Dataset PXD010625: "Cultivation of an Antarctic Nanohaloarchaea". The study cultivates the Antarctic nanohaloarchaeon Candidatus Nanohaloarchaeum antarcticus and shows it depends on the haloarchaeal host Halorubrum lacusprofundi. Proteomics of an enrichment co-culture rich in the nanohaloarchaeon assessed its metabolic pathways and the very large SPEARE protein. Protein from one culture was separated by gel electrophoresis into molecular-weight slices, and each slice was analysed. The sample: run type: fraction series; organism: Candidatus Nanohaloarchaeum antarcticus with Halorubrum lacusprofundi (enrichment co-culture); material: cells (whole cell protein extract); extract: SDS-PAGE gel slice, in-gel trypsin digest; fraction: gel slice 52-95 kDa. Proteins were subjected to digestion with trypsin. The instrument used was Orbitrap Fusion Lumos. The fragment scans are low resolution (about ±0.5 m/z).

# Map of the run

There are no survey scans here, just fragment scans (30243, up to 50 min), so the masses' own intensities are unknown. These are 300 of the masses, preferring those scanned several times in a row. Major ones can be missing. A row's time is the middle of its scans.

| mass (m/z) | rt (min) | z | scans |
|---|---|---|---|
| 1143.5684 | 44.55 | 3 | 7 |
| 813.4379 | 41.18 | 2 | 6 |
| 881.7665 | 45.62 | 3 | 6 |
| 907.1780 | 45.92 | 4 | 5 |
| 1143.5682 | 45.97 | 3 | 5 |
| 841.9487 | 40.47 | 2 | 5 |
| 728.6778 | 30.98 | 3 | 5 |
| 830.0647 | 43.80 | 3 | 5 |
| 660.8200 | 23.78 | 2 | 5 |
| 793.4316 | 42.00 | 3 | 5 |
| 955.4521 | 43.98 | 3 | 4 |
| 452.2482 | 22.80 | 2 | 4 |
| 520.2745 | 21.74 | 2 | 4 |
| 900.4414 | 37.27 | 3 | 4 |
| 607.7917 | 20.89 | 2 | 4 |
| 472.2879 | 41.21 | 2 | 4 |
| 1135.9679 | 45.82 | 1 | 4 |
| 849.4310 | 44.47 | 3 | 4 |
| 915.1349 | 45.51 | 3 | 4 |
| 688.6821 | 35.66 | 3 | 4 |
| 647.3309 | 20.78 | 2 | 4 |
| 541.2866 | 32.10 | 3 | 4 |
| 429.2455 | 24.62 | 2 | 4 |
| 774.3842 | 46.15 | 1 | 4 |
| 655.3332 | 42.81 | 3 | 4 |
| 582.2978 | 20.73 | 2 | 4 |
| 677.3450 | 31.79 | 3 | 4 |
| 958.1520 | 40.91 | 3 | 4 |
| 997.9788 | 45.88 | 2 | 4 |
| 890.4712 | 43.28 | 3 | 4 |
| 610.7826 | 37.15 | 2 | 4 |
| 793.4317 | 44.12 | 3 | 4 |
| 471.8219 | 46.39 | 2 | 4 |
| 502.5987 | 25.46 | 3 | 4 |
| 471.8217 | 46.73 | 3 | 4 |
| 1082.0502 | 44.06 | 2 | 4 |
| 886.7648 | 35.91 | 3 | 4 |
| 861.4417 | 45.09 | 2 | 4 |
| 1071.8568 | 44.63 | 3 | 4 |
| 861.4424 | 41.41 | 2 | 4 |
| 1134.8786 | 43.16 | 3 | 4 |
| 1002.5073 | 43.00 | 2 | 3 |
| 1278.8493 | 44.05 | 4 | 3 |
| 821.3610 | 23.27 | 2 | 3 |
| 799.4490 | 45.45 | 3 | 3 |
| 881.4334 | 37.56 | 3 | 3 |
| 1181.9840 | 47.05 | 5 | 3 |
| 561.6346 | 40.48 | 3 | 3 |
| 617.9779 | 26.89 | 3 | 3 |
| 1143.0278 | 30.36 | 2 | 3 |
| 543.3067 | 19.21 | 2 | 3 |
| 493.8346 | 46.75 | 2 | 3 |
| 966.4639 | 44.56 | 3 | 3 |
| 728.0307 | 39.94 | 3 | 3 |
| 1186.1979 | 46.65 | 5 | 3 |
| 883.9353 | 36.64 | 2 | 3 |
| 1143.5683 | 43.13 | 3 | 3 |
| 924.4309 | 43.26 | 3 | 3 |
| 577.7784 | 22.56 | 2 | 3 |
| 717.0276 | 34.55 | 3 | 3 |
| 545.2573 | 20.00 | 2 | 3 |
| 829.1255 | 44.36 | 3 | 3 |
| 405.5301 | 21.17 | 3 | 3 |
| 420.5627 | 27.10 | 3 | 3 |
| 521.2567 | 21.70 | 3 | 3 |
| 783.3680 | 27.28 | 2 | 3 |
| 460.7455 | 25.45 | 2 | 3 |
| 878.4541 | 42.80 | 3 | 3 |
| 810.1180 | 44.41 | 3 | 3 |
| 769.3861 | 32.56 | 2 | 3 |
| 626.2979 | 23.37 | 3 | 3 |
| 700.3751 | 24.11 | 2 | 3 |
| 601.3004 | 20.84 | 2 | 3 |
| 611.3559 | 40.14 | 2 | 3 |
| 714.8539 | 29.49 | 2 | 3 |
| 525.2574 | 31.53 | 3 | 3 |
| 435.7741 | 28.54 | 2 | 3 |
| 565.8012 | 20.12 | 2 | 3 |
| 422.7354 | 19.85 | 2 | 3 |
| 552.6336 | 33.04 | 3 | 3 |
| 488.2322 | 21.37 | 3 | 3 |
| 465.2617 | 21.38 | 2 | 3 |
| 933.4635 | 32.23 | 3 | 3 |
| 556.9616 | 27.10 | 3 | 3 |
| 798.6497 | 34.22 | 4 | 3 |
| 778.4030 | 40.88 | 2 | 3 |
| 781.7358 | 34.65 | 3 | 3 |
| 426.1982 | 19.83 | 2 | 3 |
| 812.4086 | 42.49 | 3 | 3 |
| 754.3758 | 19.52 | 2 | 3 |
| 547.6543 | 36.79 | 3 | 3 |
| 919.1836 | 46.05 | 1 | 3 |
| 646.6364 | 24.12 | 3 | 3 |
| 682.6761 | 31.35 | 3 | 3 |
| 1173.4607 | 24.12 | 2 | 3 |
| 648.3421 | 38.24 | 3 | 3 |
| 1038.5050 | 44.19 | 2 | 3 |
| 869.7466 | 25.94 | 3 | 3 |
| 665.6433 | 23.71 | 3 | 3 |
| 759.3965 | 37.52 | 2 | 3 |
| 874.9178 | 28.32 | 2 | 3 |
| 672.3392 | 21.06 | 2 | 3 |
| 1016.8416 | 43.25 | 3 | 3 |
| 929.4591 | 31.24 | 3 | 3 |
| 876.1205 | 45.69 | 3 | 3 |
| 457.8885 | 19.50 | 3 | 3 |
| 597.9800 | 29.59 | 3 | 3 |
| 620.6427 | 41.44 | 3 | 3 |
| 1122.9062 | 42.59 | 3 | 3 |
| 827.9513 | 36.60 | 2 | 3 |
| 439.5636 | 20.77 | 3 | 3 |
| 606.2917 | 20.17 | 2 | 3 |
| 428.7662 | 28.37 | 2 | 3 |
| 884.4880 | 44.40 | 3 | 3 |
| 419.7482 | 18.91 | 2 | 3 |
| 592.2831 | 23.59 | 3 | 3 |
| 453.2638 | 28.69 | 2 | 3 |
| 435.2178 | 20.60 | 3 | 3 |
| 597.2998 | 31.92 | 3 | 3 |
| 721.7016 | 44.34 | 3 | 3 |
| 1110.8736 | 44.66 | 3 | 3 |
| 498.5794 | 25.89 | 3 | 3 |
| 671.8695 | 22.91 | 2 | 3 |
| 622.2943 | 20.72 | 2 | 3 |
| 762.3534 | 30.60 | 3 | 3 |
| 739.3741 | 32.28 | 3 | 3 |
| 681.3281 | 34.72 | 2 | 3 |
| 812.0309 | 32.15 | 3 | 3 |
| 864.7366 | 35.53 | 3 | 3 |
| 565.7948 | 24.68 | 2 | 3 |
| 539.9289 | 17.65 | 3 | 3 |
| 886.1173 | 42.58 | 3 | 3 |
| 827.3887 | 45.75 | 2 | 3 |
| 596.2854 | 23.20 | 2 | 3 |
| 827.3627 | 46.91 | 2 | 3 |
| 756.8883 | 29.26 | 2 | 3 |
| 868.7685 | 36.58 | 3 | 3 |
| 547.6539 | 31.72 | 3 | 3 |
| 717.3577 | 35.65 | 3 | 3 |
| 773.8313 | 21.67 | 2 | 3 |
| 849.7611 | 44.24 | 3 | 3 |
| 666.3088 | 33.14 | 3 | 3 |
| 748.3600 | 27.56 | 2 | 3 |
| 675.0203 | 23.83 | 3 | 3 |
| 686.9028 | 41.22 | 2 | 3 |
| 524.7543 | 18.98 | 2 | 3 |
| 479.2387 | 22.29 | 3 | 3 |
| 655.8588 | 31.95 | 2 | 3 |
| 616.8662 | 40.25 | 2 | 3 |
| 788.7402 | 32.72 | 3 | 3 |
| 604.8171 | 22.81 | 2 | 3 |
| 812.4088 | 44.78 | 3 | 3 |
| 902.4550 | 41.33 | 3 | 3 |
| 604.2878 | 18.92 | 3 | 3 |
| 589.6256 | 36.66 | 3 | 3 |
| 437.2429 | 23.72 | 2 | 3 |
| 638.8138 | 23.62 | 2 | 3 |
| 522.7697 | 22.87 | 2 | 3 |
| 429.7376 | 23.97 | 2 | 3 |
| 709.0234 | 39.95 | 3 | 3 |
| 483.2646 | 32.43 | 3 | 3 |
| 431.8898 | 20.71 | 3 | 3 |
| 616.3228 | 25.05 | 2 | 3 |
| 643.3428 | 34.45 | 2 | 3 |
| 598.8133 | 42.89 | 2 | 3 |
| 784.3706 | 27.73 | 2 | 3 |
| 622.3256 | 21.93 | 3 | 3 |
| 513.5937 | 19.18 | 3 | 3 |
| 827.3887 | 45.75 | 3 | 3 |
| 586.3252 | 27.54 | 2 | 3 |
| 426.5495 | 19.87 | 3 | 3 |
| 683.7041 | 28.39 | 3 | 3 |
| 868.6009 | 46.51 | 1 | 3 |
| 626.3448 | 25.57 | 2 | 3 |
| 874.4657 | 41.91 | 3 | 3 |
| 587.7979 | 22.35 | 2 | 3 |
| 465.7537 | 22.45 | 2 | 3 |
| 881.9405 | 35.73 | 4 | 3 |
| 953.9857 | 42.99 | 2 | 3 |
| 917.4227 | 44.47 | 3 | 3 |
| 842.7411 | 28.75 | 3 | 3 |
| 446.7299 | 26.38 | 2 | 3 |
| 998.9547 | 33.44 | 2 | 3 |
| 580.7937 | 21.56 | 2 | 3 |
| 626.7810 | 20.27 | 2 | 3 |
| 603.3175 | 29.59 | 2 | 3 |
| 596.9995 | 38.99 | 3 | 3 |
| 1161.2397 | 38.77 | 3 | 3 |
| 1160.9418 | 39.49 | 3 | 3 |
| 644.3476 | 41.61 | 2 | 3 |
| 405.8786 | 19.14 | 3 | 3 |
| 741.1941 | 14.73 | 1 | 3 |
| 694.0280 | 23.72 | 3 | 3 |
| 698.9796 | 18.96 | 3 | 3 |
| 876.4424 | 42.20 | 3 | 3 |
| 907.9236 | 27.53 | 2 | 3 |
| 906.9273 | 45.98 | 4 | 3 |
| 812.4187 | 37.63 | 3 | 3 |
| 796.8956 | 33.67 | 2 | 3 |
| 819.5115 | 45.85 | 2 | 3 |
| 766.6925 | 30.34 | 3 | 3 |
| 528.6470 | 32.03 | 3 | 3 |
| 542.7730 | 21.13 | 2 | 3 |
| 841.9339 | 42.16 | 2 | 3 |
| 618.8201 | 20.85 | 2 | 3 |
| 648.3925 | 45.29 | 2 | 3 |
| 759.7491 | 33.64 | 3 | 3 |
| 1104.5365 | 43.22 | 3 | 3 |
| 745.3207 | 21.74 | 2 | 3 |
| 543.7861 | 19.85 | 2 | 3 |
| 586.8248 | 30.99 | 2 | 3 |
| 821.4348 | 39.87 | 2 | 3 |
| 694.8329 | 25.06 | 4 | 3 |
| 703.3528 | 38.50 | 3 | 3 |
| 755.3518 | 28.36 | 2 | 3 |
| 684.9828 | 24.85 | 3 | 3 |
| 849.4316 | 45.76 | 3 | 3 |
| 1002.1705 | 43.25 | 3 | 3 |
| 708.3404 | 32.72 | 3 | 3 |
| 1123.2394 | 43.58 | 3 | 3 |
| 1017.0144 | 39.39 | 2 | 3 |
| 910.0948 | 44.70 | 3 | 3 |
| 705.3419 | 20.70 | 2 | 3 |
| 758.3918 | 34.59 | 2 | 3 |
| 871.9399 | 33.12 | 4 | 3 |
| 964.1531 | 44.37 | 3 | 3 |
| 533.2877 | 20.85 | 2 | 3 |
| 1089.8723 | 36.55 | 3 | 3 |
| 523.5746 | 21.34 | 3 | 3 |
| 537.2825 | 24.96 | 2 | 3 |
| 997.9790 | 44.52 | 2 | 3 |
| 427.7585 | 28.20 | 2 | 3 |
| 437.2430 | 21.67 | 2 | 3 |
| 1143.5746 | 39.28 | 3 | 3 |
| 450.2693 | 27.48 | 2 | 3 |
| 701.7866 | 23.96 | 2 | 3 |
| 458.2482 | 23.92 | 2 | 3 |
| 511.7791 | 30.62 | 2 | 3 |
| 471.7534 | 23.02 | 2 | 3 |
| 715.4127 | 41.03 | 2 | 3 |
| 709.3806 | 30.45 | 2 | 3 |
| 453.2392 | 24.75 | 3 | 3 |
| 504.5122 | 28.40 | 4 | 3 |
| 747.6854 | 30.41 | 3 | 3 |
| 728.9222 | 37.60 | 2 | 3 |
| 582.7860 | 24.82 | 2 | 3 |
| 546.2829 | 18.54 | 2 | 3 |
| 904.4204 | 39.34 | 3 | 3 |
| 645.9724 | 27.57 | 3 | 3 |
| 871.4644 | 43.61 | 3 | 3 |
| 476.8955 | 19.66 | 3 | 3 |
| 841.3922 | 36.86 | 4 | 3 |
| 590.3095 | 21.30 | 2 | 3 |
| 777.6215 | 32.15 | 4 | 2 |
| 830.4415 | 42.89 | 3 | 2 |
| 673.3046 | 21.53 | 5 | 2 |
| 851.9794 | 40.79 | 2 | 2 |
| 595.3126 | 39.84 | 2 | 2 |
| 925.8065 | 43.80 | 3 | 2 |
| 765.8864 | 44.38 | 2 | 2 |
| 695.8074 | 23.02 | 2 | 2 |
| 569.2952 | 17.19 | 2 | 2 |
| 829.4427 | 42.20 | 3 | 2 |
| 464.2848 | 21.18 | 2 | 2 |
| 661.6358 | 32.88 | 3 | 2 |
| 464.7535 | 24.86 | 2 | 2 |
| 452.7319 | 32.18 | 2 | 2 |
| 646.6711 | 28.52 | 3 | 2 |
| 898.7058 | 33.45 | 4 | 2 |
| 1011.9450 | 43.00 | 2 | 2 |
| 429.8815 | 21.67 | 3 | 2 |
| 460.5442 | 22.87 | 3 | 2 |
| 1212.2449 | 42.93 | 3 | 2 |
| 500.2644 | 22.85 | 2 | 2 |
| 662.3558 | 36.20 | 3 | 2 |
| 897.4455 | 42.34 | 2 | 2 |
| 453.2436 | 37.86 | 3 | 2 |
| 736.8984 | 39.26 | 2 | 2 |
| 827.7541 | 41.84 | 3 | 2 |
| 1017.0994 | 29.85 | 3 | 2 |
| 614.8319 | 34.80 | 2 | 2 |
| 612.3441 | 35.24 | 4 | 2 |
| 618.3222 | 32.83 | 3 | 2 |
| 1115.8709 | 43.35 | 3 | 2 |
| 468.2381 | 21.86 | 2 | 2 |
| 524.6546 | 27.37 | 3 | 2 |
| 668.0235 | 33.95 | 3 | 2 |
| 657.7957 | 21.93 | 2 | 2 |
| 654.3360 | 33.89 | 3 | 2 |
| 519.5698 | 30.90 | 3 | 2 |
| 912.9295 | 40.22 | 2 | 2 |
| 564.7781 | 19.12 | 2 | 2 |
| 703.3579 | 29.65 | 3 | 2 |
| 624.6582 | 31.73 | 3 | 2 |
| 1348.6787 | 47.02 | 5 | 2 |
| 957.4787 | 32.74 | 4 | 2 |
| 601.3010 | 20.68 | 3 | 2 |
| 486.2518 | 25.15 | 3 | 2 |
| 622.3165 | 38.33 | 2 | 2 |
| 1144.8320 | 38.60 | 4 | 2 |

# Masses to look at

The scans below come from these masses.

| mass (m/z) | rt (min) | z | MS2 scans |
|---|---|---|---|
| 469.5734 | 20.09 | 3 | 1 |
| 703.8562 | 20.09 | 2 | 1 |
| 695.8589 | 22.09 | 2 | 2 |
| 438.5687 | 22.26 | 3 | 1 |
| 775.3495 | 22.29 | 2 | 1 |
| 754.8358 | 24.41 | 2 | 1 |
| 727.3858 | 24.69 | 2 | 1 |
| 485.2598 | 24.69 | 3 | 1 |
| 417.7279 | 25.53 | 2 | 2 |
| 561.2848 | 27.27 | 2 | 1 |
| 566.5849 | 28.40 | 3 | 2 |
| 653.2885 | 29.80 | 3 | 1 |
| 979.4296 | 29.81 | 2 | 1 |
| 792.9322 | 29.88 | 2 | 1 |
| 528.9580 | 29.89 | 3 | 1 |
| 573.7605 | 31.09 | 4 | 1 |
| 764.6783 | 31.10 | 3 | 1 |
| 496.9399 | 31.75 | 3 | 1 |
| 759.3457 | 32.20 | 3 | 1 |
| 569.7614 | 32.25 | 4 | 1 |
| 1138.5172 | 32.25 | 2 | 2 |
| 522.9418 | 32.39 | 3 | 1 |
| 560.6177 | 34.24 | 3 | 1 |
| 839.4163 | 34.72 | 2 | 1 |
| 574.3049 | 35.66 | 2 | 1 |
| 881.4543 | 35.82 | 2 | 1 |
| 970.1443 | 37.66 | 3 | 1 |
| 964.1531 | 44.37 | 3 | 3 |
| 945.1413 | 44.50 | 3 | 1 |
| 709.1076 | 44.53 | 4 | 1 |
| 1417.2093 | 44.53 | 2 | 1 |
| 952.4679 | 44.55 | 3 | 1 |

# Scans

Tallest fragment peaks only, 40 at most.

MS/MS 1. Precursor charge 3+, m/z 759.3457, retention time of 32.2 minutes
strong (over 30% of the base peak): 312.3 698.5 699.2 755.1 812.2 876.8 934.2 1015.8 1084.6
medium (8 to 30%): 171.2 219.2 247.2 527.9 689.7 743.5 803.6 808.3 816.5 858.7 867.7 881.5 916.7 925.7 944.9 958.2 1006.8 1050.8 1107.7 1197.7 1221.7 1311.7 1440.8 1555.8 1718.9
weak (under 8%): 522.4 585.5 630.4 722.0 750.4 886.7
Candidates:
1) DMYDENLPEDTVSAIRDHR, probability 99%
Fragment matches: a2 = 219.2, b2 = 247.2, y2 = 312.3, y9^2 = 527.9, y10^2 = 585.5, y12-H2O^2 = 689.7, y12^2 = 698.5, y13^2 = 755.1, y14^2 = 812.2, y15-H2O^2 = 867.7, y15^2 = 876.8, b7 = 881.5, b16-H2O^2 = 916.7, b16^2 = 925.7, y16^2 = 934.2, y17-H2O^2 = 1006.8, y17^2 = 1015.8, b9 = 1107.7

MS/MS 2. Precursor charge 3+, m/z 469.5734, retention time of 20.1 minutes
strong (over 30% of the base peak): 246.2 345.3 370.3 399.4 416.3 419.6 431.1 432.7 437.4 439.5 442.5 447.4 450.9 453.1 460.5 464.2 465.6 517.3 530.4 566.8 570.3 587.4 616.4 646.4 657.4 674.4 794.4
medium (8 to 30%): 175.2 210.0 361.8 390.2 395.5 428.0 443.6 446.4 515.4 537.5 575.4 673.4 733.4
Candidates:
1) KQLM(ox)ESSGNAVAR, probability 99%
Fragment matches: y1 = 175.2, y2 = 246.2, y3 = 345.3, b3 = 370.3, y4 = 416.3, b8^2 = 439.5, b4 = 517.3, y5 = 530.4, y6 = 587.4, b5 = 646.4, y7 = 674.4, b6 = 733.4

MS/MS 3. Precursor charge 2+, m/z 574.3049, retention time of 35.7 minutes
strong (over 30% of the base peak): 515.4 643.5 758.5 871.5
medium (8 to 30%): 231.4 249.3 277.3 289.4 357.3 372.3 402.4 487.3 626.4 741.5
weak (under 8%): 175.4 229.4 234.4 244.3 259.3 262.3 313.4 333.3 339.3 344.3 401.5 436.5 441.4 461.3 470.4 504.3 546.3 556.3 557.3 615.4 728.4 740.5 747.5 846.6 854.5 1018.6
Candidates: no confident match

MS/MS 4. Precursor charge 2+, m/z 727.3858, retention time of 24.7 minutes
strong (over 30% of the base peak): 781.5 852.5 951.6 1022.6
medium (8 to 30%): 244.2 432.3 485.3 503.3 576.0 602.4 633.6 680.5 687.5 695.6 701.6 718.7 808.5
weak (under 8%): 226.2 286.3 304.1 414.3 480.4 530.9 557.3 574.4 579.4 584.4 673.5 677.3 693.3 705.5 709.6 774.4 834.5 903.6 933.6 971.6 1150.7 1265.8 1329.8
Candidates:
1) TSDKAVATTVAYAR, probability 99%
Fragment matches: b3-H2O = 286.3, b3 = 304.1, b4-H2O = 414.3, b4 = 432.3, y4 = 480.4, b5-H2O = 485.3, b5 = 503.3, a6 = 574.4, y11^2 = 576.0, y5 = 579.4, b6-H2O = 584.4, b6 = 602.4, y12^2 = 633.6, b7 = 673.5, y6 = 680.5, precursor-H2O^2 = 718.7, b8 = 774.4, y7 = 781.5, y8-H2O = 834.5, y8 = 852.5, y9-H2O = 933.6, y9 = 951.6, y10 = 1022.6, y11 = 1150.7, y12 = 1265.8

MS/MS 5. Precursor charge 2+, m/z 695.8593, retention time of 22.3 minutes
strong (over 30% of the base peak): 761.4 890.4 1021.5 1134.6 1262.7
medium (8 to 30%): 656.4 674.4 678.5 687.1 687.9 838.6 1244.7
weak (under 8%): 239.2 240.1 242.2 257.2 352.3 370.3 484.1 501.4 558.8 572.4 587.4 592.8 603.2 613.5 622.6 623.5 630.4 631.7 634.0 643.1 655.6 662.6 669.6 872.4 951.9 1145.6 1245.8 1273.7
Relative to scan 2, this peptide measures about 15.99 Da lighter. The peaks in common include that scan's b3, y6 and y7. Moved by the same mass: that scan's b4 to 501.4, b5 to 630.4.
Candidates:
1) KQLMESSGNAVAR, probability 99%
Fragment matches: b2-H2O = 239.2, b2 = 257.2, b3-H2O = 352.3, b3 = 370.3, b4 = 501.4, y11-H2O^2 = 558.8, y6 = 587.4, b5 = 630.4, y7-H2O = 656.4, y7 = 674.4, precursor-H2O^2 = 687.1, y8 = 761.4, y9-H2O = 872.4, y9 = 890.4, y10 = 1021.5, y11 = 1134.6, b11 = 1145.6, y12-H2O = 1244.7, y12-H2O+i = 1245.8, y12 = 1262.7

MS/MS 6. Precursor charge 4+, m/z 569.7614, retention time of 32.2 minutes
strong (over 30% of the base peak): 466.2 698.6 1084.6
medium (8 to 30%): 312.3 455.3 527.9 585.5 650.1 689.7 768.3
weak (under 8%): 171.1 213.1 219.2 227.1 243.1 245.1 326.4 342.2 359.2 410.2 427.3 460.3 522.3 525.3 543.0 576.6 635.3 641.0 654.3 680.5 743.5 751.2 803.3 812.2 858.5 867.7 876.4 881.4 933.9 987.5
Same neutral mass as scan 1, at another charge and at about the same time. Recurring here: that scan's b7, y2, y9^2, y10^2, y12^2, y14^2 and y15^2.
Candidates:
1) DMYDENLPEDTVSAIRDHR, probability 99%
Fragment matches: a2 = 219.2, y2 = 312.3, b3 = 410.2, y3 = 427.3, y12^3 = 466.2, b4 = 525.3, y9^2 = 527.9, y10^2 = 585.5, y11-H2O^2 = 641.0, y11^2 = 650.1, b5 = 654.3, y12-H2O^2 = 689.7, y12^2 = 698.6, b6-NH3 = 751.2, b6 = 768.3, y14^2 = 812.2, y15^2 = 876.4, b7 = 881.4

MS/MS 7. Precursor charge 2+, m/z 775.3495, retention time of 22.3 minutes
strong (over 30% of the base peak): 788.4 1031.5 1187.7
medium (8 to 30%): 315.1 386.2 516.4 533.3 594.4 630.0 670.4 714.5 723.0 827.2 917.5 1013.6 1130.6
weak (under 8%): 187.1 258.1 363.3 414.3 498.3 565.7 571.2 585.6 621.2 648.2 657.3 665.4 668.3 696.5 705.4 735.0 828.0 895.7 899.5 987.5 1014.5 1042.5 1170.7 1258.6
Candidates: unassigned

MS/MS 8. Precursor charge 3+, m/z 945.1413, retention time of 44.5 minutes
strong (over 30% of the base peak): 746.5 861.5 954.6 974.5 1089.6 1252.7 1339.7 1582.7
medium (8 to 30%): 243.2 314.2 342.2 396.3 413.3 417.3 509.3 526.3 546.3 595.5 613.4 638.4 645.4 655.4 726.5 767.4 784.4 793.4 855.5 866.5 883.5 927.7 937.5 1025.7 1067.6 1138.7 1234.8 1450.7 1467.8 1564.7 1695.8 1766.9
Candidates:
1) AGNVALEEVAIALDQSYDIDTVELER, probability 99%
Fragment matches: b3 = 243.2, a4 = 314.2, b4 = 342.2, b5-NH3 = 396.3, b5 = 413.3, y3 = 417.3, b6-NH3 = 509.3, b6 = 526.3, y4 = 546.3, b7-NH3 = 638.4, y5 = 645.4, b7 = 655.4, y6 = 746.5, b8-NH3 = 767.4, b8 = 784.4, a9 = 855.5, y7 = 861.5, b9-NH3 = 866.5, b9 = 883.5, b10-NH3 = 937.5, b10 = 954.6, y8 = 974.5, y18^2 = 1025.7, b11 = 1067.6, y9 = 1089.6, b12 = 1138.7, y10 = 1252.7, y11 = 1339.7, y12-NH3 = 1450.7, y12 = 1467.8, y13-H2O or b16-NH3 = 1564.7, y13 = 1582.7, y14 = 1695.8, y15 = 1766.9

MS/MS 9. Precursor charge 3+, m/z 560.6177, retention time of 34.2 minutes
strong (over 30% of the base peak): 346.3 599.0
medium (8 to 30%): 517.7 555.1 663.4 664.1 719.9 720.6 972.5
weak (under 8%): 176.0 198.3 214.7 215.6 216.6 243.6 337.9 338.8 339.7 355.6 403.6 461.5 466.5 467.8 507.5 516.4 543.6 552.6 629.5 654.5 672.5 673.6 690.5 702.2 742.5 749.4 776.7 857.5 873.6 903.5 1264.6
Candidates:
1) QLLEYLDDPRFDR, probability 99%
Fragment matches: y6^2 = 403.6, y8^2 = 517.7, y9^2 = 599.0, b5-H2O = 629.5, y10-H2O^2 = 654.5, y10^2 = 663.4, y5-H2O = 672.5, y5-H2O+i = 673.6, y5 = 690.5, y11^2 = 719.9, y12^2 = 776.7, b7-H2O = 857.5, b8-H2O = 972.5

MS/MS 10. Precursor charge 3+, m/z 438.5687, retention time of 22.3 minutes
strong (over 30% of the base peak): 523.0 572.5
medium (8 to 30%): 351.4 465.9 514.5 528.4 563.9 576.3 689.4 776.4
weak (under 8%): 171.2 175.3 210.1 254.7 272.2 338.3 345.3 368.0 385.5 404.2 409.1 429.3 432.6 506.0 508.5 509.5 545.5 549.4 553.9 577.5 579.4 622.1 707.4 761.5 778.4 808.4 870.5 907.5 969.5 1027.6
Candidates:
1) AVVNNDGVVRDR, probability 99%
Fragment matches: b2 = 171.2, y1 = 175.3, y2-H2O = 272.2, y6^2 = 351.4, y3-NH3 = 429.3, y8^2 = 465.9, y9^2 = 523.0, y4-NH3 = 528.4, y4 = 545.5, y10^2 = 572.5, y11^2 = 622.1

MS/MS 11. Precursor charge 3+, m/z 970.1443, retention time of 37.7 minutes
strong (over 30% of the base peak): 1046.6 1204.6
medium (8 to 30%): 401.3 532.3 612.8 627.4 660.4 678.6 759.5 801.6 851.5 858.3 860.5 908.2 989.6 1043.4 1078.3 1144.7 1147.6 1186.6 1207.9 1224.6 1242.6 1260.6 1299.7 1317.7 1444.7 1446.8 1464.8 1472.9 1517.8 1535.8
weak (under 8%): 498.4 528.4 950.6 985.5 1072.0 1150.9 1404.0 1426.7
Candidates:
1) GGGALTAVNETDSSIAFLGTGETVQDIER, probability 99%
Fragment matches: b7 = 528.4, y4 = 532.3, b8 = 627.4, y5 = 660.4, b15-H2O^2 = 678.6, y6 = 759.5, y7 = 860.5, y8 = 989.6, y9 = 1046.6, y10 = 1147.6, y11-H2O = 1186.6, y11 = 1204.6, b14-H2O = 1242.6, b14 = 1260.6, y12-H2O = 1299.7, y12 = 1317.7, b16-H2O = 1426.7, b16 = 1444.7, y13-H2O = 1446.8, y13 = 1464.8, y14-H2O = 1517.8, y14 = 1535.8

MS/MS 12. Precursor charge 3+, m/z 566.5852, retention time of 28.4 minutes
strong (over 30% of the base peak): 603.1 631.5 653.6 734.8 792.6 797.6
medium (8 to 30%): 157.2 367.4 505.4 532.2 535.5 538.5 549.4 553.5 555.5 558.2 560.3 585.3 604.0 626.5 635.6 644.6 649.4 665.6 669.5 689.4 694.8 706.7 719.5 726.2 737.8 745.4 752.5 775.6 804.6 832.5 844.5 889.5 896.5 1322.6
Candidates:
1) NDYTERDDENWLK, probability 99%
Fragment matches: b8^2 = 505.4, y8^2 = 538.5, y4 = 560.3, y9^2 = 603.1, b10^2 = 626.5, y10^2 = 653.6, y5 = 689.4, y11^2 = 734.8, y12^2 = 792.6, y6 = 804.6

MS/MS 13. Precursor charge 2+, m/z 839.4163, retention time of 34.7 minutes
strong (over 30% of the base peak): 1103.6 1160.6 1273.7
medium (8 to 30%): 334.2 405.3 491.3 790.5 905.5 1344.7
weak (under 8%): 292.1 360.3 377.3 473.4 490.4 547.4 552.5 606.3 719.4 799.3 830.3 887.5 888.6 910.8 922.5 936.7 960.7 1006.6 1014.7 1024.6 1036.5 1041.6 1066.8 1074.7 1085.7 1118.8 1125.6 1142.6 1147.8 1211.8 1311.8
Candidates:
1) LGYALGPTDAIDAMNR, probability 99%
Fragment matches: b3 = 334.2, a4 = 377.3, b4 = 405.3, y4-H2O = 473.4, a5 = 490.4, y4 = 491.3, a6 = 547.4, y10^2 = 552.5, y5 = 606.3, y6 = 719.4, y7 = 790.5, y8-H2O = 887.5, b9 = 888.6, y8 = 905.5, y9 = 1006.6, y10-H2O = 1085.7, y10 = 1103.6, y11-H2O = 1142.6, y11 = 1160.6, y12 = 1273.7, y13 = 1344.7

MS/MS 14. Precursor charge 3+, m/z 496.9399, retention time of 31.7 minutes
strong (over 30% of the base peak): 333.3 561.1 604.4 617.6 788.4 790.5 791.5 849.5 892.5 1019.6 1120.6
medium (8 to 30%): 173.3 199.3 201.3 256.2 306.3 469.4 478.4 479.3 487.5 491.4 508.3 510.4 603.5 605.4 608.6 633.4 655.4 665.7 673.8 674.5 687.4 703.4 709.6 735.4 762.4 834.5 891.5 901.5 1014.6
Candidates:
1) AALLTGLSEGKDWK, probability 99%
Fragment matches: b3 = 256.2, y2 = 333.3, y9^2 = 510.4, y10^2 = 561.1, y11^2 = 617.6, y5 = 633.4, y12^2 = 673.8, y13^2 = 709.6, y6 = 762.4, y7 = 849.5, y9 = 1019.6, y10 = 1120.6

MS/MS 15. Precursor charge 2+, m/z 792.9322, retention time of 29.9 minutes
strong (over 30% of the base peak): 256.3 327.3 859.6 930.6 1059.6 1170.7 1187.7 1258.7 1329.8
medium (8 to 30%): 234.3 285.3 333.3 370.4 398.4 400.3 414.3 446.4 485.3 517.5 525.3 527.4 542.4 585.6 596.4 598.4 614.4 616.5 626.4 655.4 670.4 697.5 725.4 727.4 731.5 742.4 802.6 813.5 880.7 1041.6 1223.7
Candidates:
1) AAIAAQEAGADVAIVSK, probability 99%
Fragment matches: y2 = 234.3, b3 = 256.3, b4 = 327.3, y3 = 333.3, a5 = 370.4, b5 = 398.4, y4 = 446.4, y5 = 517.5, y12-H2O^2 = 585.6, y6-H2O = 598.4, y6 = 616.5, b7 = 655.4, y7 = 731.5, y8 = 802.6, y9 = 859.6, y10 = 930.6, y11-H2O = 1041.6, y11 = 1059.6, y12-NH3 = 1170.7, y12 = 1187.7, y13 = 1258.7, y14 = 1329.8

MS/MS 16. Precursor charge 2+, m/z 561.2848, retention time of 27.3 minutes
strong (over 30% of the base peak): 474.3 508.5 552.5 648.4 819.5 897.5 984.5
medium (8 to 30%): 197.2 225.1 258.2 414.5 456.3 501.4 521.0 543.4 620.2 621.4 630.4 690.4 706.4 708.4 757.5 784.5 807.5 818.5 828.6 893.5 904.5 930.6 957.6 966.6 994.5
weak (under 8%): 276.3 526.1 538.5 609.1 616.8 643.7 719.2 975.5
Candidates:
1) HSLYFPTEK, probability 99%
Fragment matches: a2 = 197.2, b2 = 225.1, y2-H2O = 258.2, y2 = 276.3, y4-H2O = 456.3, y4 = 474.3, b4 = 501.4, precursor-H2O^2 = 552.5, y5 = 621.4, b5-H2O = 630.4, b5 = 648.4, y6 = 784.5, a7 = 818.5, y7 = 897.5, y8-H2O = 966.6, b8 = 975.5, y8 = 984.5

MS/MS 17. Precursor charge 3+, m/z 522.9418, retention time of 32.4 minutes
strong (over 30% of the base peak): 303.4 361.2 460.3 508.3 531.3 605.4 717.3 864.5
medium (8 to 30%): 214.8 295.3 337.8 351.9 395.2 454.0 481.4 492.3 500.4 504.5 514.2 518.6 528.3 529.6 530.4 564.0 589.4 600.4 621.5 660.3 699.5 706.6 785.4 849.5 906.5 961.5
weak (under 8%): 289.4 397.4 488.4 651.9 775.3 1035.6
Candidates:
1) SGHLLPPFGEAVGER as its M+1 isotope, probability 99%
Fragment matches: b6^2 = 303.4, b7^2 = 351.9, y3 = 361.2, b4 = 395.2, b9^2 = 454.0, y4 = 460.3, y9^2 = 481.4, b5 = 508.3, b10^2 = 518.6, y10^2 = 529.6, y5 = 531.3, b6 = 605.4, y6 = 660.3, y7 = 717.3, b8 = 849.5, y8 = 864.5, b9 = 906.5, y9 = 961.5, b10 = 1035.6

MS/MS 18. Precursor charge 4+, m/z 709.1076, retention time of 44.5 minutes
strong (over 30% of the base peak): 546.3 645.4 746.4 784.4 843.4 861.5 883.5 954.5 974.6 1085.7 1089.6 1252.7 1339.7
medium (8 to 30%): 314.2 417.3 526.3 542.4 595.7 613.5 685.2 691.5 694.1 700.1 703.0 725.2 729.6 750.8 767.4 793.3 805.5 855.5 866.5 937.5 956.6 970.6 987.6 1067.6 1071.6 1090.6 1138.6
The same neutral mass as scan 8, at another charge and at about the same time. The peaks in common include scan 8's y4, y5, y6, y7, y8, y9, y10 and y11.
Candidates:
1) AGNVALEEVAIALDQSYDIDTVELER, probability 99%
Fragment matches: a4 = 314.2, y3 = 417.3, b6 = 526.3, y4 = 546.3, y5 = 645.4, y6 = 746.4, b8-NH3 = 767.4, b8 = 784.4, y7-H2O = 843.4, a9 = 855.5, y7 = 861.5, b9-NH3 = 866.5, b9 = 883.5, b10-NH3 = 937.5, b10 = 954.5, y8-H2O = 956.6, y8 = 974.6, b11 = 1067.6, y9-H2O = 1071.6, y9 = 1089.6, y9+i = 1090.6, b12 = 1138.6, y10 = 1252.7, y11 = 1339.7

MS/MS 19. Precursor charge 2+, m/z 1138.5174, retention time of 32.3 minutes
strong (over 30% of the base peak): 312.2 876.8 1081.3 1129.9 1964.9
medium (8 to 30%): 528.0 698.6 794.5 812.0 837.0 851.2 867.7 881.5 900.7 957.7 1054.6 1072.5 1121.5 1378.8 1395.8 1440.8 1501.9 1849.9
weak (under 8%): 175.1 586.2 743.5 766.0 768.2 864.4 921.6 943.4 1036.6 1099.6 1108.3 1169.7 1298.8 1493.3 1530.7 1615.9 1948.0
The same neutral mass as scan 6, in a different charge state and at about the same time. Shared peaks include scan 6's b6, b7, y2, y9^2, y12^2, y14^2 and y15^2.
Candidates:
1) DMYDENLPEDTVSAIRDHR, probability 99%
Fragment matches: y1 = 175.1, y2 = 312.2, y9^2 = 528.0, y12^2 = 698.6, b6 = 768.2, y14^2 = 812.0, b7-NH3 = 864.4, y15-H2O^2 = 867.7, y15^2 = 876.8, b7 = 881.5, y9-H2O = 1036.6, y9 = 1054.6, y18^2 = 1081.3, precursor-H2O^2 = 1129.9, y10 = 1169.7, y11 = 1298.8, y12-NH3 = 1378.8, y12 = 1395.8, b16 = 1849.9, b17-NH3 = 1948.0, b17 = 1964.9

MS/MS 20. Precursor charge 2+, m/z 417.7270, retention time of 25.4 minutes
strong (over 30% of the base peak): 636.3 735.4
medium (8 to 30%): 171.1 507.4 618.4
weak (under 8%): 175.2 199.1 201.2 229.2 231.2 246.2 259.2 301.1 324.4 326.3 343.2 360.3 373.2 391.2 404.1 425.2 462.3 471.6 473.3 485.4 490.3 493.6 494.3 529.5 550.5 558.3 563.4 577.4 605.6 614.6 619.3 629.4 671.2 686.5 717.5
Candidates:
1) VVEFNAR, probability 99%
Fragment matches: a2 = 171.1, y1 = 175.2, b2 = 199.1, y2-NH3 = 229.2, y3-NH3 = 343.2, y3 = 360.3, y4 = 507.4, y5-H2O = 618.4, y5 = 636.3, y6 = 735.4

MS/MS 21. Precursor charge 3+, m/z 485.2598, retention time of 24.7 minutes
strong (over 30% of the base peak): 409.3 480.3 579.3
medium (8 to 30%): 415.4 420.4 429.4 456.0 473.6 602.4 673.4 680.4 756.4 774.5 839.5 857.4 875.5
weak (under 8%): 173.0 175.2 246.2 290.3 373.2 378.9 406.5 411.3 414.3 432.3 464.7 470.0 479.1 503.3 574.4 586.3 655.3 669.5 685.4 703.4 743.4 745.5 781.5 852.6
The same neutral mass as scan 4, at another charge and at about the same time. Shared peaks include that scan's b6, b7, b8, y4, y5, y6, y7 and y8.
Candidates:
1) TSDKAVATTVAYAR, probability 99%
Fragment matches: y1 = 175.2, y2 = 246.2, y5^2 = 290.3, y3 = 409.3, b4-H2O = 414.3, b9-H2O^2 = 429.4, b4 = 432.3, y4 = 480.3, b5 = 503.3, a6 = 574.4, y5 = 579.3, b6 = 602.4, b7 = 673.4, y6 = 680.4, b8-H2O = 756.4, b8 = 774.5, y7 = 781.5, y8 = 852.6, b9-H2O = 857.4, b9 = 875.5

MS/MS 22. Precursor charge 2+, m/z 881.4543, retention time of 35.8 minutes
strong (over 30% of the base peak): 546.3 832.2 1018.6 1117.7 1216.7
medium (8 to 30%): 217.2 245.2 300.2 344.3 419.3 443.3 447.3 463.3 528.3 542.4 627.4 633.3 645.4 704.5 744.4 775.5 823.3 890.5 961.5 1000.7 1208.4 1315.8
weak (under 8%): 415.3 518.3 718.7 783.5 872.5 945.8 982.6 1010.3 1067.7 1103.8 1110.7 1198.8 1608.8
Candidates:
1) SDPFVVVGADAAGLSAASK, probability 99%
Fragment matches: y2-NH3 = 217.2, b3 = 300.2, a4 = 419.3, b4 = 447.3, y5 = 463.3, a5 = 518.3, b5-H2O = 528.3, b5 = 546.3, b6-H2O = 627.4, y7 = 633.3, b6 = 645.4, y8 = 704.5, b7 = 744.4, y9 = 775.5, b8-H2O = 783.5, y10 = 890.5, y11 = 961.5, y12 = 1018.6, y13 = 1117.7, y14-H2O = 1198.8, y14 = 1216.7, y15 = 1315.8

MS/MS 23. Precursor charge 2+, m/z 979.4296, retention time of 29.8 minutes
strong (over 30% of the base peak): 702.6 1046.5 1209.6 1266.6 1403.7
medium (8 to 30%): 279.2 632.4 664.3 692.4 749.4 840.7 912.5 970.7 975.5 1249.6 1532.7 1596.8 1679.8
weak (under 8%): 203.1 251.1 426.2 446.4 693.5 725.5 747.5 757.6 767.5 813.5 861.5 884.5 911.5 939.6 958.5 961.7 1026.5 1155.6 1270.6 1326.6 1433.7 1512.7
Candidates:
1) FMFEHGYANNDGELASR, probability 99%
Fragment matches: a2 = 251.1, b2 = 279.2, b3 = 426.2, y4 = 446.4, y6 = 632.4, a5 = 664.3, b5 = 692.4, b5+i = 693.5, y13^2 = 702.6, y7 = 747.5, b6 = 749.4, b14^2 = 813.5, y15^2 = 840.7, y8 = 861.5, a7 = 884.5, b7 = 912.5, y9-NH3 = 958.5, precursor-H2O^2 = 970.7, y9 = 975.5, y10 = 1046.5, y11 = 1209.6, y12-NH3 = 1249.6, y12 = 1266.6, b11 = 1326.6, y13 = 1403.7, b13 = 1512.7, y14 = 1532.7, y15 = 1679.8

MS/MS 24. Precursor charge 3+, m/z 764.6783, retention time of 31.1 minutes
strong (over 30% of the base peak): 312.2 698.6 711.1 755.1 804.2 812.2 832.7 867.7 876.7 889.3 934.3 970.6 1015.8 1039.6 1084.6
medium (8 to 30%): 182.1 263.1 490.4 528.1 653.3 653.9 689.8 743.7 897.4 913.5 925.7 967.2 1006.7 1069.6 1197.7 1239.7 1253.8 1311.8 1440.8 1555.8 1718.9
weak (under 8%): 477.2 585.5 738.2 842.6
Compared with scan 19, this peptide measures about 15.99 Da heavier. Recurring here: that scan's y2, y9^2, y12^2, y14^2 and y15^2. Moved by the same mass: that scan's b7 to 897.4.
Candidates:
1) DM(ox)YDENLPEDTVSAIRDHR, probability 99%
Fragment matches: b2 = 263.1, y2 = 312.2, y8^2 = 477.2, y9^2 = 528.1, y10^2 = 585.5, y12-NH3^2 or y12-H2O^2 = 689.8, y12^2 = 698.6, b12-H2O^2 = 711.1, y13^2 = 755.1, y14^2 = 812.2, y15^2 = 876.7, b7 = 897.4, y16^2 = 934.3, y17-H2O^2 = 1006.7, y17^2 = 1015.8

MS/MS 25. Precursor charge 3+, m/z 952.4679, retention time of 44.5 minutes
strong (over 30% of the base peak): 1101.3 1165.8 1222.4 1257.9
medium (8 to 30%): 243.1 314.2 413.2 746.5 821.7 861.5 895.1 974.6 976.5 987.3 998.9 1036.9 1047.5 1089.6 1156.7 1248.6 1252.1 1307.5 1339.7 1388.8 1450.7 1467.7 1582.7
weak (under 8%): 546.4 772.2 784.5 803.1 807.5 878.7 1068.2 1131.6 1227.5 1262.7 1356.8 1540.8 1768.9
Candidates: unknown

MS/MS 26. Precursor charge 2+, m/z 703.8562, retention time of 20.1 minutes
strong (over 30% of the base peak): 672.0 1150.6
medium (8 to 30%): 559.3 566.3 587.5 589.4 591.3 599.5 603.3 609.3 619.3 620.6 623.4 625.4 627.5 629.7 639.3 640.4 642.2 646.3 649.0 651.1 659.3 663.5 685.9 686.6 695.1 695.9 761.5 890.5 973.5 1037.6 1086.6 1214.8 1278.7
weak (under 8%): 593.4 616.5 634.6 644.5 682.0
Compared with scan 5, the neutral mass is about 15.99 Da heavier. Recurring here: that scan's y6, y8 and y9. Moved by the same mass: scan 5's b5 to 646.3, y10 to 1037.6, y11 to 1150.6, y12 to 1278.7.
Candidates:
1) KQLM(ox)ESSGNAVAR, probability 99%
Fragment matches: y6 = 587.5, b5 = 646.3, precursor-H2O^2 = 695.1, y8 = 761.5, y9 = 890.5, b9-H2O = 973.5, y10 = 1037.6, y11 = 1150.6, y12 = 1278.7

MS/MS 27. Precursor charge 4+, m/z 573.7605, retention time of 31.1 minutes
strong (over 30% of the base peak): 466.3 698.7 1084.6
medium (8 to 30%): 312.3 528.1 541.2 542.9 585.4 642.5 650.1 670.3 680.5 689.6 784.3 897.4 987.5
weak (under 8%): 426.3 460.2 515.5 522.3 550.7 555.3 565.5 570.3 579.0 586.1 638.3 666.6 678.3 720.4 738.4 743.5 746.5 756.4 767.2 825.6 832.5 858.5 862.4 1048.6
Same neutral mass as scan 24, in a different charge state and at about the same time. The peaks in common include scan 24's b7, y2, y9^2, y10^2 and y12^2.
Candidates:
1) DM(ox)YDENLPEDTVSAIRDHR, probability 99%
Fragment matches: y2 = 312.3, b3 = 426.3, y12^3 = 466.3, y9^2 = 528.1, b4 = 541.2, y10^2 = 585.4, y11^2 = 650.1, b5 = 670.3, y12-H2O^2 = 689.6, y12^2 = 698.7, b6-NH3 = 767.2, b6 = 784.3, b7 = 897.4

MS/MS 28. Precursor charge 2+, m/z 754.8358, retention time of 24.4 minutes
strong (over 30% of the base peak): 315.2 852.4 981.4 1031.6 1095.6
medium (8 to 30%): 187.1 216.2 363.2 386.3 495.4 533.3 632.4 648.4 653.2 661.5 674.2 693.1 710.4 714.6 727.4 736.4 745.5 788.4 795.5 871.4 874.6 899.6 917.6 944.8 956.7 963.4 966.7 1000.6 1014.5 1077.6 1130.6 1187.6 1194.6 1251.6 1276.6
Candidates:
1) DAAGVNEGM(ox)DGLSTR, probability 99%
Fragment matches: b2 = 187.1, b4 = 315.2, y3 = 363.2, a5 = 386.3, y5 = 533.3, y6 = 648.4, y7 = 795.5, y8 = 852.4, y9-H2O = 963.4, y9 = 981.4, y10-H2O = 1077.6, y10 = 1095.6, y11 = 1194.6, y12 = 1251.6

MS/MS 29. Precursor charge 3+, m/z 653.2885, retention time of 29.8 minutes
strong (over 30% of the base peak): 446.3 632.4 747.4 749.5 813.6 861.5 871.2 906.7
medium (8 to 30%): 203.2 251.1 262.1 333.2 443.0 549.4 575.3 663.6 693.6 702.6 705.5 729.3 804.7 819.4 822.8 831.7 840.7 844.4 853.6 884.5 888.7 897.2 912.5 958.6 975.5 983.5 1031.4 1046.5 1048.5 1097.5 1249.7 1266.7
The same neutral mass as scan 23, in a different charge state and at about the same time. Recurring here: scan 23's y6, y7, y8, y9, y10, y12, y13^2 and y15^2.
Candidates:
1) FMFEHGYANNDGELASR, probability 99%
Fragment matches: a2 = 251.1, y2 = 262.1, y3 = 333.2, y4 = 446.3, b9^2 = 549.4, y5 = 575.3, y6 = 632.4, y13-H2O^2 = 693.6, y13^2 = 702.6, y7-H2O = 729.3, y7 = 747.4, b6 = 749.5, b14^2 = 813.6, y15^2 = 840.7, y8 = 861.5, a7 = 884.5, y16-H2O^2 = 897.2, b7 = 912.5, y9 = 975.5, b8 = 983.5, y10 = 1046.5, b9 = 1097.5, y12 = 1266.7

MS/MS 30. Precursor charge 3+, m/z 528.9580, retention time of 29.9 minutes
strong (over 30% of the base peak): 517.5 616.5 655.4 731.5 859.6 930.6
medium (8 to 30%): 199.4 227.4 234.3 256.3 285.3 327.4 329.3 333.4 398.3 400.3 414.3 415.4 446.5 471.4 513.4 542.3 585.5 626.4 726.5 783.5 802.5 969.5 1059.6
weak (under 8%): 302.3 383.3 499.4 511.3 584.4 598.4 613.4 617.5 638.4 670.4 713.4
Same neutral mass as scan 15, at another charge and at about the same time. The peaks in common include that scan's y4, y5, y6, y7, y8, y9, y10 and y11.
Candidates:
1) AAIAAQEAGADVAIVSK, probability 99%
Fragment matches: y2 = 234.3, b3 = 256.3, b4 = 327.4, y3 = 333.4, b9-H2O^2 = 383.3, b5 = 398.3, y4 = 446.5, y5-H2O = 499.4, y5 = 517.5, y12-H2O^2 = 585.5, y6-H2O = 598.4, y6 = 616.5, y6+i = 617.5, b7-NH3 = 638.4, b7 = 655.4, b8 = 726.5, y7 = 731.5, b9 = 783.5, y8 = 802.5, y9 = 859.6, y10 = 930.6, b11 = 969.5, y11 = 1059.6

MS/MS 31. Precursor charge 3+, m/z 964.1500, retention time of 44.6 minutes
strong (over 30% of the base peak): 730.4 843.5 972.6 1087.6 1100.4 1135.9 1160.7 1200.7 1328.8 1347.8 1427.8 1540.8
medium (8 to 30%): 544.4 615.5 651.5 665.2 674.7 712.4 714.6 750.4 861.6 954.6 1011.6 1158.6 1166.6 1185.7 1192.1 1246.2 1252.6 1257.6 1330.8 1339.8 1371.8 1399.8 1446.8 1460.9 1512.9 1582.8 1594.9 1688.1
Candidates:
1) (cam)-AGNVALEEVAIALDQSYDIDTVELER, probability 25%
2) AGNVALE(cam)EVAIALDQSYDIDTVELER, probability 5%
Too few site-determining ions to place the modification firmly.
Fragment matches for the leading candidate: b7 or b14^2 = 712.4, y7 = 861.6, b10 = 1011.6, y10 = 1252.6, y11 = 1339.8, y13 = 1582.8

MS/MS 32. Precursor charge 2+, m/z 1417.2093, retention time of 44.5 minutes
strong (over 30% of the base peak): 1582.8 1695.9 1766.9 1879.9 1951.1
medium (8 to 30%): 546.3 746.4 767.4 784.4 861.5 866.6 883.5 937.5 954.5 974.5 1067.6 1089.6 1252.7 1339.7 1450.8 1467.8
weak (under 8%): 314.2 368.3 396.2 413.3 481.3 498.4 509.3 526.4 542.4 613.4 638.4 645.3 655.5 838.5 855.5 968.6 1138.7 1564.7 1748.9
The same neutral mass as scan 8, in a different charge state and at about the same time. Recurring here: that scan's y8, y9, y10, y11, y12, y13, y14 and y15.
Candidates:
1) AGNVALEEVAIALDQSYDIDTVELER, probability 99%
Fragment matches: a4 = 314.2, b5-NH3 = 396.2, b5 = 413.3, a6 = 498.4, b6-NH3 = 509.3, b6 = 526.4, y4 = 546.3, b7-NH3 = 638.4, y5 = 645.3, b7 = 655.5, y6 = 746.4, b8-NH3 = 767.4, b8 = 784.4, a9 = 855.5, y7 = 861.5, b9-NH3 = 866.6, b9 = 883.5, b10-NH3 = 937.5, b10 = 954.5, y8 = 974.5, b11 = 1067.6, y9 = 1089.6, b12 = 1138.7, y10 = 1252.7, y11 = 1339.7, y12-NH3 = 1450.8, y12 = 1467.8, y13-H2O = 1564.7, y13 = 1582.8, y14 = 1695.9, y15-H2O = 1748.9, y15 = 1766.9, y16 = 1879.9, y17 = 1951.1

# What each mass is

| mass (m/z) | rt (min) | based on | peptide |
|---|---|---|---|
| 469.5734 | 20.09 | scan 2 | KQLM(ox)ESSGNAVAR |
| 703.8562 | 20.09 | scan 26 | KQLM(ox)ESSGNAVAR |
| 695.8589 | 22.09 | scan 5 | KQLMESSGNAVAR |
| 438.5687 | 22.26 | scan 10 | AVVNNDGVVRDR |
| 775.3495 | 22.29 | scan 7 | not assigned |
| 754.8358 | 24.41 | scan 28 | DAAGVNEGM(ox)DGLSTR |
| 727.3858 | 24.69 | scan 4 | TSDKAVATTVAYAR |
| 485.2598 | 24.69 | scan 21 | TSDKAVATTVAYAR |
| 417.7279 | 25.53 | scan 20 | VVEFNAR |
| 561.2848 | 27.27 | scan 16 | HSLYFPTEK |
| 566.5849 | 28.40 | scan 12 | NDYTERDDENWLK |
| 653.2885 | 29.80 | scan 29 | FMFEHGYANNDGELASR |
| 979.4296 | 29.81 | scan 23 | FMFEHGYANNDGELASR |
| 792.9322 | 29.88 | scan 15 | AAIAAQEAGADVAIVSK |
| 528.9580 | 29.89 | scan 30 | AAIAAQEAGADVAIVSK |
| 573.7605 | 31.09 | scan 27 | DM(ox)YDENLPEDTVSAIRDHR |
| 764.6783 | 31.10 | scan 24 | DM(ox)YDENLPEDTVSAIRDHR |
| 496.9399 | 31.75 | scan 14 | AALLTGLSEGKDWK |
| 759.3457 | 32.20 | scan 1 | DMYDENLPEDTVSAIRDHR |
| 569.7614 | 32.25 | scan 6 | DMYDENLPEDTVSAIRDHR |
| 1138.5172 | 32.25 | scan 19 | DMYDENLPEDTVSAIRDHR |
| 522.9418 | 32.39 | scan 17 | SGHLLPPFGEAVGER as its M+1 isotope |
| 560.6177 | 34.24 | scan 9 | QLLEYLDDPRFDR |
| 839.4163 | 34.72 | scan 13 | LGYALGPTDAIDAMNR |
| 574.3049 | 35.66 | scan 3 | not assigned |
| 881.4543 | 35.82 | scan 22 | SDPFVVVGADAAGLSAASK |
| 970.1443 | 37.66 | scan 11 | GGGALTAVNETDSSIAFLGTGETVQDIER |
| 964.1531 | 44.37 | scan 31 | (cam)-AGNVALEEVAIALDQSYDIDTVELER (only a guess) |
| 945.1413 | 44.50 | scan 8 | AGNVALEEVAIALDQSYDIDTVELER |
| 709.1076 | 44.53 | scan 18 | AGNVALEEVAIALDQSYDIDTVELER |
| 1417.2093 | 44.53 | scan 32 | AGNVALEEVAIALDQSYDIDTVELER |
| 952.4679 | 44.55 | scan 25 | not assigned |